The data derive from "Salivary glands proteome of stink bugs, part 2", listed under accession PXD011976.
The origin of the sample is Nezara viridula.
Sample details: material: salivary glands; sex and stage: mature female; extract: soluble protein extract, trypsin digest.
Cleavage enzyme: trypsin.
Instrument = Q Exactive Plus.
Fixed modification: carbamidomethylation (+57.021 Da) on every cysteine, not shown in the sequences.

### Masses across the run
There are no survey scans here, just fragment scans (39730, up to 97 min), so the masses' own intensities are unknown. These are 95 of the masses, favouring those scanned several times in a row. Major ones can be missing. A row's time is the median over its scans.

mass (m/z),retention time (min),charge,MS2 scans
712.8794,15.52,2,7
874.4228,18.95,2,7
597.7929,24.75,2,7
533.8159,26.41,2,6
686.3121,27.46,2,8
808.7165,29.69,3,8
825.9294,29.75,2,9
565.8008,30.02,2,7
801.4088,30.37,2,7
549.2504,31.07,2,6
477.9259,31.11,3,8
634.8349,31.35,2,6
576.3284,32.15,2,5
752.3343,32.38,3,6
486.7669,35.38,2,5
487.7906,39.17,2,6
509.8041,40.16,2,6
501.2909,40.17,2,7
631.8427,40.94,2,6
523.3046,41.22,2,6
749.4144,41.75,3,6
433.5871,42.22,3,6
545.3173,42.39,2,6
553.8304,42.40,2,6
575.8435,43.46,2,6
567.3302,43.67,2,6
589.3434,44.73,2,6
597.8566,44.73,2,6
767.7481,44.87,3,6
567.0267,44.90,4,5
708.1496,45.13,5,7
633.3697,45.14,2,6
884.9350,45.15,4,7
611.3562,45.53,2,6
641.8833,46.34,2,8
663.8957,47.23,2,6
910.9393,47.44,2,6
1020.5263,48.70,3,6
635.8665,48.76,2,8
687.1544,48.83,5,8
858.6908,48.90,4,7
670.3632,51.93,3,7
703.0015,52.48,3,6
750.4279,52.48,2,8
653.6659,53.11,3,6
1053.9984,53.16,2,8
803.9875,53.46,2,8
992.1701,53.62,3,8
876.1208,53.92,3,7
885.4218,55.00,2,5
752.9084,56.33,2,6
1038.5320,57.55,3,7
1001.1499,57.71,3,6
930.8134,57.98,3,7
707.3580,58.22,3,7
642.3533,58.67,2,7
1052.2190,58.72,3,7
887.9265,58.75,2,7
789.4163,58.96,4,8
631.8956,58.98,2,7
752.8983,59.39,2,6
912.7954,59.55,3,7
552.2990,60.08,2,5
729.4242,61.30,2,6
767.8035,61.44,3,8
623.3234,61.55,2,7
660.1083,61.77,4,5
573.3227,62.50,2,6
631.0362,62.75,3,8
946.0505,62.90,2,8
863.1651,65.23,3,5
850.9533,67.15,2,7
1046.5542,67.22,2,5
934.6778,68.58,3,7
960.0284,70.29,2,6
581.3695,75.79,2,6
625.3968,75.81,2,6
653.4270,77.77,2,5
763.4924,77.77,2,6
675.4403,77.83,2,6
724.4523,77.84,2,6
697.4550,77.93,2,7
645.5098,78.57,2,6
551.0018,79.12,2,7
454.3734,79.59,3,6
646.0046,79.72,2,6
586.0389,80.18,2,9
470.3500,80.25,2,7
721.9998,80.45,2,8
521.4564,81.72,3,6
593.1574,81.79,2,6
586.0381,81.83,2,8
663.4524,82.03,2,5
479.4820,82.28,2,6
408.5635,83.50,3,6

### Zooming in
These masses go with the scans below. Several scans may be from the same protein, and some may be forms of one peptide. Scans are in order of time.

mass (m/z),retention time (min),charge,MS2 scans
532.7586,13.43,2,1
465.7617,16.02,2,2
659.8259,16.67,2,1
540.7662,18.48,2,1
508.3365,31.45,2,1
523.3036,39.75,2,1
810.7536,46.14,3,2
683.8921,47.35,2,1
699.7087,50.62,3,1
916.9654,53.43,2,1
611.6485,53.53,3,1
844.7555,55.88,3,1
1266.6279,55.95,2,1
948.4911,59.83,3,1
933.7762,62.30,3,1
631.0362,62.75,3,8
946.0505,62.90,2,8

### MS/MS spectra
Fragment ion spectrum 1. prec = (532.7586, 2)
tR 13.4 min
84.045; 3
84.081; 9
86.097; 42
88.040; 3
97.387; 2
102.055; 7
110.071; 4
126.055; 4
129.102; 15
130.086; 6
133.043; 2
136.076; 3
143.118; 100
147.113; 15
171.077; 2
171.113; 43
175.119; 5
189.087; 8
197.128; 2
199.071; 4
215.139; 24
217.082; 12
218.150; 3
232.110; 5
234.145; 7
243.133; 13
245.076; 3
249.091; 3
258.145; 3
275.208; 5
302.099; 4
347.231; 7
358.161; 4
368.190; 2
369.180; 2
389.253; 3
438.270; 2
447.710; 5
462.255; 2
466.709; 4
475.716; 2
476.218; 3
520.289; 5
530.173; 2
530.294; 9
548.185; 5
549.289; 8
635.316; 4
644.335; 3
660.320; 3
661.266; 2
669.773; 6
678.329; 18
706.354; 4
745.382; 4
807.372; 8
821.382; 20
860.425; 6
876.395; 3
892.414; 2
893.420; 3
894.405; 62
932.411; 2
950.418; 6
Possible peptides:
1. AVSEESDLSK (confident, 99%)
From: SH3 domain-containing protein (NEZAVI_LOCUS10020, A0A9P0HEG1)
What each peak is:
84.045; 3 imm(E-H2O)
84.081; 9 imm(K-NH3)
86.097; 42 imm(L/I)
88.040; 3 imm(D)
97.387; 2 unknown
102.055; 7 imm(E)
110.071; 4 unknown
126.055; 4 unknown
129.102; 15 y(1)-H2O+
130.086; 6 y(1)-NH3+
133.043; 2 unknown
136.076; 3 unknown
143.118; 100 a(2)+
147.113; 15 y(1)+
171.077; 2 unknown
171.113; 43 b(2)+
175.119; 5 unknown
189.087; 8 SE-CO internal
197.128; 2 unknown
199.071; 4 SE-H2O internal
215.139; 24 unknown
217.082; 12 SE internal
218.150; 3 unknown
232.110; 5 unknown
234.145; 7 y(2)+
243.133; 13 unknown
245.076; 3 unknown
249.091; 3 unknown
258.145; 3 b(3)+
275.208; 5 unknown
302.099; 4 unknown
347.231; 7 y(3)+
358.161; 4 unknown
368.190; 2 unknown
369.180; 2 b(4)-H2O+
389.253; 3 unknown
438.270; 2 unknown
447.710; 5 y(8)++
462.255; 2 y(4)+
466.709; 4 unknown
475.716; 2 unknown
476.218; 3 unknown
520.289; 5 unknown
530.173; 2 unknown
530.294; 9 unknown
548.185; 5 unknown
549.289; 8 y(5)+
635.316; 4 unknown
644.335; 3 unknown
660.320; 3 y(6)-H2O+
661.266; 2 unknown
669.773; 6 unknown
678.329; 18 y(6)+
706.354; 4 unknown
745.382; 4 unknown
807.372; 8 y(7)+
821.382; 20 unknown
860.425; 6 unknown
876.395; 3 y(8)-H2O+
892.414; 2 unknown
893.420; 3 unknown
894.405; 62 y(8)+
932.411; 2 unknown
950.418; 6 unknown

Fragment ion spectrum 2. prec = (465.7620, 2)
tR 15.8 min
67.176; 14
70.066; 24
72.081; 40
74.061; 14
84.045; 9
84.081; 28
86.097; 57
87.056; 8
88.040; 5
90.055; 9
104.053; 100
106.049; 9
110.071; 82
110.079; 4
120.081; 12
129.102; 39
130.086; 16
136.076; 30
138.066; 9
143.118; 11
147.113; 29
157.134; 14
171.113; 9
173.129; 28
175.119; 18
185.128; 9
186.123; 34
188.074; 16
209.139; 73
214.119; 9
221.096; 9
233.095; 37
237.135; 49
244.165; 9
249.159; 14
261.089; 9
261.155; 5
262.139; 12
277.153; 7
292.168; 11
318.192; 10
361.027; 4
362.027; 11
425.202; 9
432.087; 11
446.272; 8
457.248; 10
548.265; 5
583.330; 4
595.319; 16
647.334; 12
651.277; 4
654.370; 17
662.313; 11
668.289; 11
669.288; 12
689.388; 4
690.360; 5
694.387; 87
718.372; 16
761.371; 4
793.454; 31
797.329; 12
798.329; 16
Possible peptides:
1. HVVYSGIR (confident, 98%)
From: Mitochondrial uncoupling protein 4 (NEZAVI_LOCUS2216, A0A9P0E9S0)
What each peak is:
67.176; 14 unknown
70.066; 24 unknown
72.081; 40 imm(V)
74.061; 14 unknown
84.045; 9 unknown
84.081; 28 unknown
86.097; 57 imm(L/I)
87.056; 8 unknown
88.040; 5 unknown
90.055; 9 unknown
104.053; 100 unknown
106.049; 9 unknown
110.071; 82 imm(H)
110.079; 4 unknown
120.081; 12 unknown
129.102; 39 unknown
130.086; 16 unknown
136.076; 30 imm(Y)
138.066; 9 unknown
143.118; 11 GI-CO internal
147.113; 29 unknown
157.134; 14 unknown
171.113; 9 GI internal
173.129; 28 unknown
175.119; 18 y(1)+
185.128; 9 unknown
186.123; 34 unknown
188.074; 16 unknown
209.139; 73 a(2)+
214.119; 9 unknown
221.096; 9 unknown
233.095; 37 unknown
237.135; 49 b(2)+
244.165; 9 unknown
249.159; 14 unknown
261.089; 9 unknown
261.155; 5 unknown
262.139; 12 unknown
277.153; 7 unknown
292.168; 11 unknown
318.192; 10 b(3)-H2O+
361.027; 4 unknown
362.027; 11 unknown
425.202; 9 unknown
432.087; 11 unknown
446.272; 8 unknown
457.248; 10 parent-NH3++
548.265; 5 unknown
583.330; 4 unknown
595.319; 16 y(5)+
647.334; 12 unknown
651.277; 4 unknown
654.370; 17 unknown
662.313; 11 unknown
668.289; 11 unknown
669.288; 12 unknown
689.388; 4 unknown
690.360; 5 unknown
694.387; 87 y(6)+
718.372; 16 unknown
761.371; 4 unknown
793.454; 31 y(7)+
797.329; 12 unknown
798.329; 16 unknown

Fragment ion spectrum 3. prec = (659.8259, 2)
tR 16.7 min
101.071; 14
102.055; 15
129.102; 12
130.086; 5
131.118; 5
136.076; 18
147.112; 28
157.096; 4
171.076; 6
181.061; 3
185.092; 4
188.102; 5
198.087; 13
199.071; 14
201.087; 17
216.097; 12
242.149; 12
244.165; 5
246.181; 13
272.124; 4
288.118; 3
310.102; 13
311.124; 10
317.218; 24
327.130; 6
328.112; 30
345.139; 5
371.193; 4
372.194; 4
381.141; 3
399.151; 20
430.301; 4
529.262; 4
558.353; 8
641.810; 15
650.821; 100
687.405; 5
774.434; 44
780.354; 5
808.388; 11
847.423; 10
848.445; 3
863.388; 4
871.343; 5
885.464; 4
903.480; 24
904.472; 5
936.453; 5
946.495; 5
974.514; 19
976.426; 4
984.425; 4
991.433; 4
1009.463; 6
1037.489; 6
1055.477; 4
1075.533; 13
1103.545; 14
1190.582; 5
Possible peptides:
1. QSEAESEQIAVK (confident, 99%)
From: SH3 domain-containing protein (NEZAVI_LOCUS10020, A0A9P0HEG1)
What each peak is:
101.071; 14 a(1)+
102.055; 15 imm(E)
129.102; 12 y(1)-H2O+
130.086; 5 y(1)-NH3+
131.118; 5 unknown
136.076; 18 unknown
147.112; 28 y(1)+
157.096; 4 unknown
171.076; 6 unknown
181.061; 3 unknown
185.092; 4 unknown
188.102; 5 a(2)+
198.087; 13 b(2)-H2O+
199.071; 14 b(2)-NH3+
201.087; 17 EA internal
216.097; 12 b(2)+
242.149; 12 QI internal
244.165; 5 unknown
246.181; 13 y(2)+
272.124; 4 unknown
288.118; 3 SEA internal
310.102; 13 unknown
311.124; 10 unknown
317.218; 24 y(3)+
327.130; 6 b(3)-H2O+
328.112; 30 b(3)-NH3+
345.139; 5 b(3)+
371.193; 4 EQI internal
372.194; 4 unknown
381.141; 3 unknown
399.151; 20 b(4)-NH3+
430.301; 4 y(4)+
529.262; 4 unknown
558.353; 8 y(5)+
641.810; 15 unknown
650.821; 100 parent-H2O++
687.405; 5 y(6)+
774.434; 44 y(7)+
780.354; 5 unknown
808.388; 11 unknown
847.423; 10 unknown
848.445; 3 unknown
863.388; 4 unknown
871.343; 5 b(8)-H2O+
885.464; 4 y(8)-H2O+
903.480; 24 y(8)+
904.472; 5 unknown
936.453; 5 unknown
946.495; 5 unknown
974.514; 19 y(9)+
976.426; 4 unknown
984.425; 4 b(9)-H2O+
991.433; 4 unknown
1009.463; 6 unknown
1037.489; 6 unknown
1055.477; 4 b(10)-H2O+
1075.533; 13 unknown
1103.545; 14 y(10)+
1190.582; 5 y(11)+

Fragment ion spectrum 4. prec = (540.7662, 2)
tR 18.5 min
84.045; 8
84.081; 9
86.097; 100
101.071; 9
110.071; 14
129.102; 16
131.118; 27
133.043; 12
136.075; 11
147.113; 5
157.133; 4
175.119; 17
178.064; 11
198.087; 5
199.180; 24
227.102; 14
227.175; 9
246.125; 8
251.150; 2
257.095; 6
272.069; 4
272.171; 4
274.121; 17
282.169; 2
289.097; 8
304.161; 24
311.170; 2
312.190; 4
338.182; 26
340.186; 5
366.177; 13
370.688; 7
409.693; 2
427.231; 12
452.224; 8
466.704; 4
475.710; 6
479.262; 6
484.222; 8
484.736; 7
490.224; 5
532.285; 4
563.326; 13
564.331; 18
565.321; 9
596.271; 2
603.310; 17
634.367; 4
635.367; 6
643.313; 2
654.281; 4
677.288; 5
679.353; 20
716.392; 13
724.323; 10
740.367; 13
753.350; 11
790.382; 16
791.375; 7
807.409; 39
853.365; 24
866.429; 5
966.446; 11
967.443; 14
Possible peptides:
1. LCQNLNYR (confident, 99%)
From: Protein DIS3 homolog (NEZAVI_LOCUS10016, A0A9P0MMG4)
What each peak is:
84.045; 8 imm(Q-NH3)
84.081; 9 unknown
86.097; 100 imm(L/I)
101.071; 9 imm(Q)
110.071; 14 unknown
129.102; 16 unknown
131.118; 27 unknown
133.043; 12 imm(C(cam))
136.075; 11 imm(Y)
147.113; 5 unknown
157.133; 4 unknown
175.119; 17 y(1)+
178.064; 11 unknown
198.087; 5 unknown
199.180; 24 unknown
227.102; 14 unknown
227.175; 9 unknown
246.125; 8 a(2)+
251.150; 2 unknown
257.095; 6 unknown
272.069; 4 unknown
272.171; 4 unknown
274.121; 17 b(2)+
282.169; 2 unknown
289.097; 8 unknown
304.161; 24 unknown
311.170; 2 unknown
312.190; 4 unknown
338.182; 26 y(2)+
340.186; 5 unknown
366.177; 13 unknown
370.688; 7 unknown
409.693; 2 unknown
427.231; 12 unknown
452.224; 8 y(3)+
466.704; 4 unknown
475.710; 6 y(7)-NH3++
479.262; 6 unknown
484.222; 8 y(7)++
484.736; 7 unknown
490.224; 5 unknown
532.285; 4 unknown
563.326; 13 unknown
564.331; 18 unknown
565.321; 9 unknown
596.271; 2 unknown
603.310; 17 unknown
634.367; 4 unknown
635.367; 6 unknown
643.313; 2 unknown
654.281; 4 unknown
677.288; 5 unknown
679.353; 20 y(5)+
716.392; 13 unknown
724.323; 10 unknown
740.367; 13 unknown
753.350; 11 unknown
790.382; 16 y(6)-NH3+
791.375; 7 unknown
807.409; 39 y(6)+
853.365; 24 unknown
866.429; 5 unknown
966.446; 11 unknown
967.443; 14 y(7)+

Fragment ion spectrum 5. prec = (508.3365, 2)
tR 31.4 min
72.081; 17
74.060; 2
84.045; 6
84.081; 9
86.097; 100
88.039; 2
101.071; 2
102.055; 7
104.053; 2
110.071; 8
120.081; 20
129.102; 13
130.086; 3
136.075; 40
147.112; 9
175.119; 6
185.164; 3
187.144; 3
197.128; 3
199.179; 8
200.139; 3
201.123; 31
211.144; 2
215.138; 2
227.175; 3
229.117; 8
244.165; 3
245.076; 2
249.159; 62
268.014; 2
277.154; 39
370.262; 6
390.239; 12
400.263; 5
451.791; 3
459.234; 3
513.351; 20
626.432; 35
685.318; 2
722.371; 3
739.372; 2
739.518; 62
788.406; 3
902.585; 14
Possible peptides:
1. IYLLIRPK (fairly confident, 90%)
2. IYLIIRPK (doubtful, 10%)
The sequence fits with Ile and with Leu.
From: Fatty acyl-CoA reductase (NEZAVI_LOCUS6801, A0A9P0H7A8)
What each peak is (top candidate):
72.081; 17 unknown
74.060; 2 unknown
84.045; 6 unknown
84.081; 9 imm(K-NH3)
86.097; 100 imm(L/I)
88.039; 2 unknown
101.071; 2 unknown
102.055; 7 unknown
104.053; 2 unknown
110.071; 8 unknown
120.081; 20 unknown
129.102; 13 y(1)-H2O+
130.086; 3 y(1)-NH3+
136.075; 40 imm(Y)
147.112; 9 y(1)+
175.119; 6 unknown
185.164; 3 unknown
187.144; 3 unknown
197.128; 3 unknown
199.179; 8 LL-CO internal
200.139; 3 unknown
201.123; 31 unknown
211.144; 2 unknown
215.138; 2 unknown
227.175; 3 LL internal
229.117; 8 unknown
244.165; 3 y(2)+
245.076; 2 unknown
249.159; 62 a(2)+
268.014; 2 unknown
277.154; 39 b(2)+
370.262; 6 y(6)++
390.239; 12 b(3)+
400.263; 5 y(3)+
451.791; 3 y(7)++
459.234; 3 unknown
513.351; 20 y(4)+
626.432; 35 y(5)+
685.318; 2 unknown
722.371; 3 unknown
739.372; 2 unknown
739.518; 62 y(6)+
788.406; 3 unknown
902.585; 14 y(7)+

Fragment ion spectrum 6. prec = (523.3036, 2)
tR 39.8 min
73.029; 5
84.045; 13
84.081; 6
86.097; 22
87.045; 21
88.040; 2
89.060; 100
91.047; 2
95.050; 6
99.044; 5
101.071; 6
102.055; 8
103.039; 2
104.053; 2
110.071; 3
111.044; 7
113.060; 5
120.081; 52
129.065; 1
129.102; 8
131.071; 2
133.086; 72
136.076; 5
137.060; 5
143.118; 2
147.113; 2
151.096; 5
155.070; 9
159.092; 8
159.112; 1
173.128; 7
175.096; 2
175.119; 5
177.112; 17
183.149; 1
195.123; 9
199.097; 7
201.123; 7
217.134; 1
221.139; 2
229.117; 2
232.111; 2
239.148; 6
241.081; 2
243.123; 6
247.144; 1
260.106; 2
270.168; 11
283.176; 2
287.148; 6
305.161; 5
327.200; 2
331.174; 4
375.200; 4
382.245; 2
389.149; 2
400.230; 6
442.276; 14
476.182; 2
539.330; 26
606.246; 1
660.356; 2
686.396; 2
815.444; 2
Possible peptides: unassigned

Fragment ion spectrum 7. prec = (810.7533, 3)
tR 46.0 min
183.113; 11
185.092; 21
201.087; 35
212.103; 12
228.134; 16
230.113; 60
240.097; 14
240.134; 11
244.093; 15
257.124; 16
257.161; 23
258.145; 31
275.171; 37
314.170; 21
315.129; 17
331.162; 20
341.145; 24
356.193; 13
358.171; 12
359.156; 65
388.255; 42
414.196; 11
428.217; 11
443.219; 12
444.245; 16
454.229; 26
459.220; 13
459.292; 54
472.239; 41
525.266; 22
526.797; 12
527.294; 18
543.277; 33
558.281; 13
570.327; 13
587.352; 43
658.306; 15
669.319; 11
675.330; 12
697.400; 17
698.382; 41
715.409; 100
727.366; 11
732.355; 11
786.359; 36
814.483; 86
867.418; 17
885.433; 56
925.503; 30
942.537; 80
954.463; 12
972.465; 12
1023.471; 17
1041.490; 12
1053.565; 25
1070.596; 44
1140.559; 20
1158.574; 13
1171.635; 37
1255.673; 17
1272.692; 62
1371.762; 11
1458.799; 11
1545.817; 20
Possible peptides:
1. SAAELADQVSSVTTQQVQQALQK (confident, 99%)
From: Cytochrome b-c1 complex subunit 2, mitochondrial (NEZAVI_LOCUS8330, A0A9P0HBH9)
What each peak is:
183.113; 11 unknown
185.092; 21 unknown
201.087; 35 AE internal
212.103; 12 b(3)-H2O+
228.134; 16 QV internal
230.113; 60 b(3)+
240.097; 14 unknown
240.134; 11 unknown
244.093; 15 DQ internal
257.124; 16 QQ internal
257.161; 23 y(2)-H2O+
258.145; 31 y(2)-NH3+
275.171; 37 y(2)+
314.170; 21 AEL internal
315.129; 17 ADQ internal
331.162; 20 a(4)+
341.145; 24 b(4)-H2O+
356.193; 13 QQV internal
358.171; 12 TQQ internal
359.156; 65 b(4)+
388.255; 42 y(3)+
414.196; 11 ADQV internal
428.217; 11 LADQ internal
443.219; 12 unknown
444.245; 16 a(5)+
454.229; 26 b(5)-H2O+
459.220; 13 TTQQ internal
459.292; 54 y(4)+
472.239; 41 b(5)+
525.266; 22 b(6)-H2O+
526.797; 12 unknown
527.294; 18 y(9)-NH3++
543.277; 33 b(6)+
558.281; 13 unknown
570.327; 13 y(5)-NH3+
587.352; 43 y(5)+
658.306; 15 b(7)+
669.319; 11 unknown
675.330; 12 unknown
697.400; 17 unknown
698.382; 41 y(6)-NH3+
715.409; 100 y(6)+
727.366; 11 unknown
732.355; 11 unknown
786.359; 36 b(8)+
814.483; 86 y(7)+
867.418; 17 b(9)-H2O+
885.433; 56 b(9)+
925.503; 30 y(8)-NH3+
942.537; 80 y(8)+
954.463; 12 b(10)-H2O+
972.465; 12 b(10)+
1023.471; 17 unknown
1041.490; 12 b(11)-H2O+
1053.565; 25 y(9)-NH3+
1070.596; 44 y(9)+
1140.559; 20 b(12)-H2O+
1158.574; 13 b(12)+
1171.635; 37 y(10)+
1255.673; 17 y(11)-NH3+
1272.692; 62 y(11)+
1371.762; 11 y(12)+
1458.799; 11 y(13)+
1545.817; 20 y(14)+

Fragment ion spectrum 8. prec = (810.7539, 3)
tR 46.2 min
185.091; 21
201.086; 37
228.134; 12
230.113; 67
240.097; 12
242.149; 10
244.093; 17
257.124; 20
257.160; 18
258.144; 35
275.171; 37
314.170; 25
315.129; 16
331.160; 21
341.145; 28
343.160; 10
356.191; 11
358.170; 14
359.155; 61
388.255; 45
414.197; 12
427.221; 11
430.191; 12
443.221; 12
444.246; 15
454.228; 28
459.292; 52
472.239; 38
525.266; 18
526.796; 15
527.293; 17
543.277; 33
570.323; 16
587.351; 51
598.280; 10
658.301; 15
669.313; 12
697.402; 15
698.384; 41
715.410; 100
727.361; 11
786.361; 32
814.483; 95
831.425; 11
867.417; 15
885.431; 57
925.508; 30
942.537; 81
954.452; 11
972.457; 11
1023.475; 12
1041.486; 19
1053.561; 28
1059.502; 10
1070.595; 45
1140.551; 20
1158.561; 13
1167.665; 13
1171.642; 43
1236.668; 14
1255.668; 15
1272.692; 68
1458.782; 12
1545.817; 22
Same precursor as scan 7 and at about the same time. The peaks in common include scan 7's y(6)+, y(7)+, y(8)+, y(9)+, y(10)+, y(11)+, y(13)+ and y(14)+.
Possible peptides:
1. SAAELADQVSSVTTQQVQQALQK (confident, 99%)
From: Cytochrome b-c1 complex subunit 2, mitochondrial (NEZAVI_LOCUS8330, A0A9P0HBH9)
What each peak is:
185.091; 21 unknown
201.086; 37 AE internal
228.134; 12 QV internal
230.113; 67 b(3)+
240.097; 12 unknown
242.149; 10 LQ internal
244.093; 17 DQ internal
257.124; 20 QQ internal
257.160; 18 y(2)-H2O+
258.144; 35 y(2)-NH3+
275.171; 37 y(2)+
314.170; 25 AEL internal
315.129; 16 ADQ internal
331.160; 21 a(4)+
341.145; 28 b(4)-H2O+
343.160; 10 DQV internal
356.191; 11 QQV internal
358.170; 14 TQQ internal
359.155; 61 b(4)+
388.255; 45 y(3)+
414.197; 12 ADQV internal
427.221; 11 unknown
430.191; 12 DQVS internal
443.221; 12 unknown
444.246; 15 a(5)+
454.228; 28 b(5)-H2O+
459.292; 52 y(4)+
472.239; 38 b(5)+
525.266; 18 b(6)-H2O+
526.796; 15 unknown
527.293; 17 y(9)-NH3++
543.277; 33 b(6)+
570.323; 16 y(5)-NH3+
587.351; 51 y(5)+
598.280; 10 unknown
658.301; 15 b(7)+
669.313; 12 unknown
697.402; 15 unknown
698.384; 41 y(6)-NH3+
715.410; 100 y(6)+
727.361; 11 unknown
786.361; 32 b(8)+
814.483; 95 y(7)+
831.425; 11 unknown
867.417; 15 b(9)-H2O+
885.431; 57 b(9)+
925.508; 30 y(8)-NH3+
942.537; 81 y(8)+
954.452; 11 b(10)-H2O+
972.457; 11 b(10)+
1023.475; 12 unknown
1041.486; 19 b(11)-H2O+
1053.561; 28 y(9)-NH3+
1059.502; 10 b(11)+
1070.595; 45 y(9)+
1140.551; 20 b(12)-H2O+
1158.561; 13 b(12)+
1167.665; 13 unknown
1171.642; 43 y(10)+
1236.668; 14 unknown
1255.668; 15 y(11)-NH3+
1272.692; 68 y(11)+
1458.782; 12 y(13)+
1545.817; 22 y(14)+

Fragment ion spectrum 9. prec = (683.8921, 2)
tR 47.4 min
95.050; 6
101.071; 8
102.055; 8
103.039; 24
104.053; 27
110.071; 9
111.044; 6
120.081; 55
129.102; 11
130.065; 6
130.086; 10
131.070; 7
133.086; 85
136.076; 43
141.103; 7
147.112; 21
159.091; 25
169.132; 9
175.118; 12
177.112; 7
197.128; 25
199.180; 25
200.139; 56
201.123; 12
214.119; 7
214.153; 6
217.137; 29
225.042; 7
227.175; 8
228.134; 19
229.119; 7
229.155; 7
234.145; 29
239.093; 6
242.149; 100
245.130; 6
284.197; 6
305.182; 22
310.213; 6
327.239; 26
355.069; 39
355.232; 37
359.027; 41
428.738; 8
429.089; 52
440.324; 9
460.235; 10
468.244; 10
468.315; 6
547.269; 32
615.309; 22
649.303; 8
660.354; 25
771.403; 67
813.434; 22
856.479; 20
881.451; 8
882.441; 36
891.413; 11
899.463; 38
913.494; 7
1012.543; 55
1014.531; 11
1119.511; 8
Possible peptides:
1. AGLLLQGVFYASK (confident, 99%)
From: Protein DIS3 homolog (NEZAVI_LOCUS10016, A0A9P0MMG4)
What each peak is:
95.050; 6 unknown
101.071; 8 a(2)+
102.055; 8 unknown
103.039; 24 unknown
104.053; 27 unknown
110.071; 9 unknown
111.044; 6 unknown
120.081; 55 imm(F)
129.102; 11 y(1)-H2O+
130.065; 6 unknown
130.086; 10 y(1)-NH3+
131.070; 7 unknown
133.086; 85 unknown
136.076; 43 imm(Y)
141.103; 7 unknown
147.112; 21 y(1)+
159.091; 25 unknown
169.132; 9 unknown
175.118; 12 unknown
177.112; 7 unknown
197.128; 25 unknown
199.180; 25 LL-CO internal
200.139; 56 unknown
201.123; 12 unknown
214.119; 7 unknown
214.153; 6 a(3)+
217.137; 29 unknown
225.042; 7 unknown
227.175; 8 LL internal
228.134; 19 unknown
229.119; 7 unknown
229.155; 7 unknown
234.145; 29 y(2)+
239.093; 6 unknown
242.149; 100 b(3)+
245.130; 6 unknown
284.197; 6 GLL internal
305.182; 22 y(3)+
310.213; 6 unknown
327.239; 26 a(4)+
355.069; 39 unknown
355.232; 37 b(4)+
359.027; 41 unknown
428.738; 8 unknown
429.089; 52 unknown
440.324; 9 a(5)+
460.235; 10 unknown
468.244; 10 y(4)+
468.315; 6 b(5)+
547.269; 32 unknown
615.309; 22 y(5)+
649.303; 8 unknown
660.354; 25 unknown
771.403; 67 y(7)+
813.434; 22 unknown
856.479; 20 unknown
881.451; 8 y(8)-H2O+
882.441; 36 y(8)-NH3+
891.413; 11 unknown
899.463; 38 y(8)+
913.494; 7 unknown
1012.543; 55 y(9)+
1014.531; 11 unknown
1119.511; 8 unknown

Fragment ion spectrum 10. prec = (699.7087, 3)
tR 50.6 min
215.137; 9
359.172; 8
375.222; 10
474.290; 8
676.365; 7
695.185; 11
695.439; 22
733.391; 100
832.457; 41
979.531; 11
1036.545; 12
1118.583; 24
Possible peptides:
1. DKNIFITGATGFVGMAVVEK (fairly confident, 90%)
From: Fatty acyl-CoA reductase (NEZAVI_LOCUS6801, A0A9P0H7A8)
What each peak is:
215.137; 9 IT internal
359.172; 8 VGMA internal
375.222; 10 y(3)+
474.290; 8 y(4)+
676.365; 7 y(6)+
695.185; 11 unknown
695.439; 22 unknown
733.391; 100 y(7)+
832.457; 41 b(7)+
979.531; 11 y(9)+
1036.545; 12 y(10)+
1118.583; 24 b(11)+

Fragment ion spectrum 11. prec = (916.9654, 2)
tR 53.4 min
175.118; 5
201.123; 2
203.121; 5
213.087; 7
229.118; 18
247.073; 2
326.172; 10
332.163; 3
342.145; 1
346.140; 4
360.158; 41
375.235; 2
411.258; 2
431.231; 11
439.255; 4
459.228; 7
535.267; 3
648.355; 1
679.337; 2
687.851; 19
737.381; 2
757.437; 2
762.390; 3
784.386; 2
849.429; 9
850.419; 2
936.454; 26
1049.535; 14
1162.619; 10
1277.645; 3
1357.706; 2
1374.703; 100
Possible peptides:
1. IDMVPDLLSSNLCSLR (confident, 99%)
From: Protein DIS3 homolog (NEZAVI_LOCUS10016, A0A9P0MMG4)
What each peak is:
175.118; 5 y(1)+
201.123; 2 a(2)+
203.121; 5 unknown
213.087; 7 PD internal
229.118; 18 b(2)+
247.073; 2 DM internal
326.172; 10 PDL internal
332.163; 3 a(3)+
342.145; 1 b(3)-H2O+
346.140; 4 DMV internal
360.158; 41 b(3)+
375.235; 2 y(3)+
411.258; 2 unknown
431.231; 11 a(4)+
439.255; 4 PDLL internal
459.228; 7 b(4)+
535.267; 3 y(4)+
648.355; 1 y(5)+
679.337; 2 y(12)-NH3++
687.851; 19 y(12)++
737.381; 2 y(13)++
757.437; 2 unknown
762.390; 3 y(6)+
784.386; 2 b(7)+
849.429; 9 y(7)+
850.419; 2 unknown
936.454; 26 y(8)+
1049.535; 14 y(9)+
1162.619; 10 y(10)+
1277.645; 3 y(11)+
1357.706; 2 unknown
1374.703; 100 y(12)+

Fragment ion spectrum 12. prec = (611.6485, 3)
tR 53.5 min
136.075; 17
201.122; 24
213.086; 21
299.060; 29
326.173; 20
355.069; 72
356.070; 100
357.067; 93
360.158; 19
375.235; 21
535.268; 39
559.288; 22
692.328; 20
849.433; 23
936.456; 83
Same neutral mass as scan 11, in a different charge state and at about the same time. Recurring here: that scan's b(3)+, y(3)+, y(4)+, y(7)+ and y(8)+.
Possible peptides:
1. IDMVPDLLSSNLCSLR (fairly confident, 90%)
From: Protein DIS3 homolog (NEZAVI_LOCUS10016, A0A9P0MMG4)
What each peak is:
136.075; 17 unknown
201.122; 24 a(2)+
213.086; 21 unknown
299.060; 29 unknown
326.173; 20 PDL internal
355.069; 72 unknown
356.070; 100 unknown
357.067; 93 unknown
360.158; 19 b(3)+
375.235; 21 y(3)+
535.268; 39 y(4)+
559.288; 22 unknown
692.328; 20 unknown
849.433; 23 y(7)+
936.456; 83 y(8)+

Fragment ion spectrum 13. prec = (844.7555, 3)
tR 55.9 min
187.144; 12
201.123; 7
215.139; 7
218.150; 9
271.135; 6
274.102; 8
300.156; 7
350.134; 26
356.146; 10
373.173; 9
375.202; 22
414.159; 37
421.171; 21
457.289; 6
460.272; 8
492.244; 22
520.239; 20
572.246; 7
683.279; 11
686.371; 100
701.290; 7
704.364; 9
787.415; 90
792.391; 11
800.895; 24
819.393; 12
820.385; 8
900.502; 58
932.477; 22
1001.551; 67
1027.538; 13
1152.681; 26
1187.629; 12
Possible peptides:
1. FSDAVLADLPSNDWTITPEELAK (confident, 99%)
From: Protein DIS3 homolog (NEZAVI_LOCUS10016, A0A9P0MMG4)
What each peak is:
187.144; 12 TI-CO internal
201.123; 7 y(2)-NH3+
215.139; 7 TI internal
218.150; 9 y(2)+
271.135; 6 unknown
274.102; 8 SDA internal
300.156; 7 LAD internal
350.134; 26 b(3)+
356.146; 10 PEE internal
373.173; 9 SDAV internal
375.202; 22 unknown
414.159; 37 PSND internal
421.171; 21 b(4)+
457.289; 6 unknown
460.272; 8 y(4)+
492.244; 22 a(5)+
520.239; 20 b(5)+
572.246; 7 unknown
683.279; 11 unknown
686.371; 100 y(6)+
701.290; 7 PSNDWT internal
704.364; 9 b(7)+
787.415; 90 y(7)+
792.391; 11 unknown
800.895; 24 y(14)++
819.393; 12 b(8)+
820.385; 8 unknown
900.502; 58 y(8)+
932.477; 22 b(9)+
1001.551; 67 y(9)+
1027.538; 13 unknown
1152.681; 26 unknown
1187.629; 12 y(10)+

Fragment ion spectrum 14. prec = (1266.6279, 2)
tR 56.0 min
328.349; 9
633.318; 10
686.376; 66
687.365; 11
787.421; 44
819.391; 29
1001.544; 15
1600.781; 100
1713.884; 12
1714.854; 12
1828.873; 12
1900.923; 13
The same neutral mass as scan 13, in a different charge state and at about the same time. The peaks in common include that scan's b(8)+, y(6)+, y(7)+ and y(9)+.
Possible peptides:
1. FSDAVLADLPSNDWTITPEELAK (fairly confident, 90%)
From: Protein DIS3 homolog (NEZAVI_LOCUS10016, A0A9P0MMG4)
What each peak is:
328.349; 9 unknown
633.318; 10 b(6)+
686.376; 66 y(6)+
687.365; 11 unknown
787.421; 44 y(7)+
819.391; 29 b(8)+
1001.544; 15 y(9)+
1600.781; 100 y(14)+
1713.884; 12 y(15)+
1714.854; 12 unknown
1828.873; 12 y(16)+
1900.923; 13 unknown

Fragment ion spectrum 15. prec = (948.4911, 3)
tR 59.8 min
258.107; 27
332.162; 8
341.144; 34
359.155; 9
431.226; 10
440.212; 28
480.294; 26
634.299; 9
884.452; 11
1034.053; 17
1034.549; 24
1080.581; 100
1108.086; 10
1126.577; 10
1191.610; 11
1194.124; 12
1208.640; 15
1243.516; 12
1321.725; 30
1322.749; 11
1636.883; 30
Possible peptides:
1. GEATVTAFPAYVSDIIQPVFEQPVHK (fairly confident, 90%)
From: TEP1-F (NEZAVI_LOCUS2799, A0A9P0EB45)
What each peak is:
258.107; 27 b(3)+
332.162; 8 PAY internal
341.144; 34 b(4)-H2O+
359.155; 9 b(4)+
431.226; 10 PAYV internal
440.212; 28 b(5)-H2O+
480.294; 26 y(4)+
634.299; 9 unknown
884.452; 11 y(7)+
1034.053; 17 y(18)++
1034.549; 24 y(18)++ M+1
1080.581; 100 y(9)+
1108.086; 10 unknown
1126.577; 10 unknown
1191.610; 11 y(10)-NH3+
1194.124; 12 unknown
1208.640; 15 y(10)+
1243.516; 12 unknown
1321.725; 30 y(11)+
1322.749; 11 unknown
1636.883; 30 y(14)+

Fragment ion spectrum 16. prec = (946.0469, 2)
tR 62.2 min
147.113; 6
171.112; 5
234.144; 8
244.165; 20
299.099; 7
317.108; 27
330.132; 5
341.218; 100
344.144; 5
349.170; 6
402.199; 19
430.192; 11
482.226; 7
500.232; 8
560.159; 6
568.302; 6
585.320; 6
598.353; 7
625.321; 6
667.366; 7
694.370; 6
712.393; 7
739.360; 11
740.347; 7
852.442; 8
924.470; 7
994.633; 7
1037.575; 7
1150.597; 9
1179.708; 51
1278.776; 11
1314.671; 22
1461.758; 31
Possible peptides:
1. GLVDDLVGQALLVTGVPPK (confident, 99%)
From: Cytochrome b-c1 complex subunit 2, mitochondrial (NEZAVI_LOCUS8330, A0A9P0HBH9)
What each peak is:
147.113; 6 y(1)+
171.112; 5 b(2)+
234.144; 8 unknown
244.165; 20 y(2)+
299.099; 7 unknown
317.108; 27 unknown
330.132; 5 unknown
341.218; 100 y(3)+
344.144; 5 DDL internal
349.170; 6 unknown
402.199; 19 unknown
430.192; 11 unknown
482.226; 7 b(5)-H2O+
500.232; 8 b(5)+
560.159; 6 unknown
568.302; 6 unknown
585.320; 6 unknown
598.353; 7 y(6)+
625.321; 6 unknown
667.366; 7 unknown
694.370; 6 b(7)-H2O+
712.393; 7 b(7)+
739.360; 11 unknown
740.347; 7 unknown
852.442; 8 unknown
924.470; 7 unknown
994.633; 7 y(10)+
1037.575; 7 unknown
1150.597; 9 unknown
1179.708; 51 y(12)+
1278.776; 11 y(13)+
1314.671; 22 unknown
1461.758; 31 unknown

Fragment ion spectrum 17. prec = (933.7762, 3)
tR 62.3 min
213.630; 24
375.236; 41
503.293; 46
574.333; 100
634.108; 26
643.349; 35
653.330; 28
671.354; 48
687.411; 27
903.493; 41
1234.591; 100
Possible peptides:
1. AAMTYEAAQAIIDDVSDESELAQSLR selected as M+2 (doubtful, 35%)
2. AAMTYEAAQ[+0.9840]AIIDDVSDESELAQSLR selected as M+1 (doubtful, 25%)
The extra dalton could be deamidation or an isotope peak.
From: Protein DIS3 homolog (NEZAVI_LOCUS10016, A0A9P0MMG4), if the peptide is right
What each peak is (top candidate):
213.630; 24 unknown
375.236; 41 y(3)+
503.293; 46 y(4)+
574.333; 100 y(5)+
634.108; 26 unknown
643.349; 35 unknown
653.330; 28 unknown
671.354; 48 unknown
687.411; 27 y(6)+
903.493; 41 y(8)+
1234.591; 100 b(12)+

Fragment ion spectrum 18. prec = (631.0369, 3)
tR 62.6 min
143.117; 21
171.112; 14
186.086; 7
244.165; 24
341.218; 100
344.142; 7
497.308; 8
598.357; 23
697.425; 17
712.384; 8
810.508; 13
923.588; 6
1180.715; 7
Same neutral mass as scan 16, in a different charge state and at about the same time. The peaks in common include that scan's b(2)+, b(7)+, y(2)+, y(3)+ and y(6)+.
Possible peptides:
1. GLVDDLVGQALLVTGVPPK (confident, 99%)
From: Cytochrome b-c1 complex subunit 2, mitochondrial (NEZAVI_LOCUS8330, A0A9P0HBH9)
What each peak is:
143.117; 21 a(2)+
171.112; 14 b(2)+
186.086; 7 GQ internal
244.165; 24 y(2)+
341.218; 100 y(3)+
344.142; 7 DDL internal
497.308; 8 y(5)+
598.357; 23 y(6)+
697.425; 17 y(7)+
712.384; 8 b(7)+
810.508; 13 y(8)+
923.588; 6 y(9)+
1180.715; 7 unknown

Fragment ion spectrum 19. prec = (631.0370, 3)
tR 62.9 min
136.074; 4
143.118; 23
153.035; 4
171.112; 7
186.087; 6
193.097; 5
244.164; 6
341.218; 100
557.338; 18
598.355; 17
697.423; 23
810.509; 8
Same precursor as scan 18 and at about the same time. The peaks in common include scan 18's b(2)+, y(2)+, y(3)+, y(6)+, y(7)+ and y(8)+.
Possible peptides:
1. GLVDDLVGQALLVTGVPPK (fairly confident, 90%)
From: Cytochrome b-c1 complex subunit 2, mitochondrial (NEZAVI_LOCUS8330, A0A9P0HBH9)
What each peak is:
136.074; 4 unknown
143.118; 23 a(2)+
153.035; 4 unknown
171.112; 7 b(2)+
186.087; 6 GQ internal
193.097; 5 unknown
244.164; 6 y(2)+
341.218; 100 y(3)+
557.338; 18 unknown
598.355; 17 y(6)+
697.423; 23 y(7)+
810.509; 8 y(8)+

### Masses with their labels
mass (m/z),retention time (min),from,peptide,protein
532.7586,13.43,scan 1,AVSEESDLSK,SH3 domain-containing protein (A0A9P0HEG1)
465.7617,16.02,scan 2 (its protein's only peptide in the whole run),HVVYSGIR,Mitochondrial uncoupling protein 4 (A0A9P0E9S0) (rests on one peptide)
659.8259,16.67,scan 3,QSEAESEQIAVK,SH3 domain-containing protein (A0A9P0HEG1)
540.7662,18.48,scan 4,LCQNLNYR,Protein DIS3 homolog (A0A9P0MMG4)
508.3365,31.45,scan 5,IYLLIRPK,Fatty acyl-CoA reductase (A0A9P0H7A8)
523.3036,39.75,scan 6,unlabelled,-
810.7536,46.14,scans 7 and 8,SAAELADQVSSVTTQQVQQALQK,"Cytochrome b-c1 complex subunit 2, mitochondrial (A0A9P0HBH9)"
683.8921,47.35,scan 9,AGLLLQGVFYASK,Protein DIS3 homolog (A0A9P0MMG4)
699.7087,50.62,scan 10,DKNIFITGATGFVGMAVVEK,Fatty acyl-CoA reductase (A0A9P0H7A8)
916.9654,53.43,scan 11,IDMVPDLLSSNLCSLR,Protein DIS3 homolog (A0A9P0MMG4)
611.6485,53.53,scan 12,IDMVPDLLSSNLCSLR,Protein DIS3 homolog (A0A9P0MMG4)
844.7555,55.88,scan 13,FSDAVLADLPSNDWTITPEELAK,Protein DIS3 homolog (A0A9P0MMG4)
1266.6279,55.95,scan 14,FSDAVLADLPSNDWTITPEELAK,Protein DIS3 homolog (A0A9P0MMG4)
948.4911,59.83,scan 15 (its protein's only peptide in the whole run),GEATVTAFPAYVSDIIQPVFEQPVHK,TEP1-F (A0A9P0EB45) (rests on one peptide)
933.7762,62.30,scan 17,AAMTYEAAQAIIDDVSDESELAQSLR selected as M+2 (only a guess),"Protein DIS3 homolog (A0A9P0MMG4), if the peptide is right"
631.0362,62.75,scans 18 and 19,GLVDDLVGQALLVTGVPPK,"Cytochrome b-c1 complex subunit 2, mitochondrial (A0A9P0HBH9)"
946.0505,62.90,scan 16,GLVDDLVGQALLVTGVPPK,"Cytochrome b-c1 complex subunit 2, mitochondrial (A0A9P0HBH9)"

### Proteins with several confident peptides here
- Scans 1 and 3: 2 peptides of SH3 domain-containing protein (NEZAVI_LOCUS10020, A0A9P0HEG1). These scans cover residues 347-358 and 386-395 of its 617 residues.
- Scans 4, 9, 11, 12, 13 and 14: 4 peptides of Protein DIS3 homolog (NEZAVI_LOCUS10016, A0A9P0MMG4). These scans cover residues 234-246, 421-443, 514-529 and 792-799 of its 937 residues. Scan 17 may belong here too.
- Scans 5 and 10: 2 peptides of Fatty acyl-CoA reductase (NEZAVI_LOCUS6801, A0A9P0H7A8). These scans cover residues 12-31 and 41-48 of its 73 residues.
- Scans 7, 8, 16, 18 and 19: 2 peptides of Cytochrome b-c1 complex subunit 2, mitochondrial (NEZAVI_LOCUS8330, A0A9P0HBH9). These scans cover residues 376-417 of its 440 residues.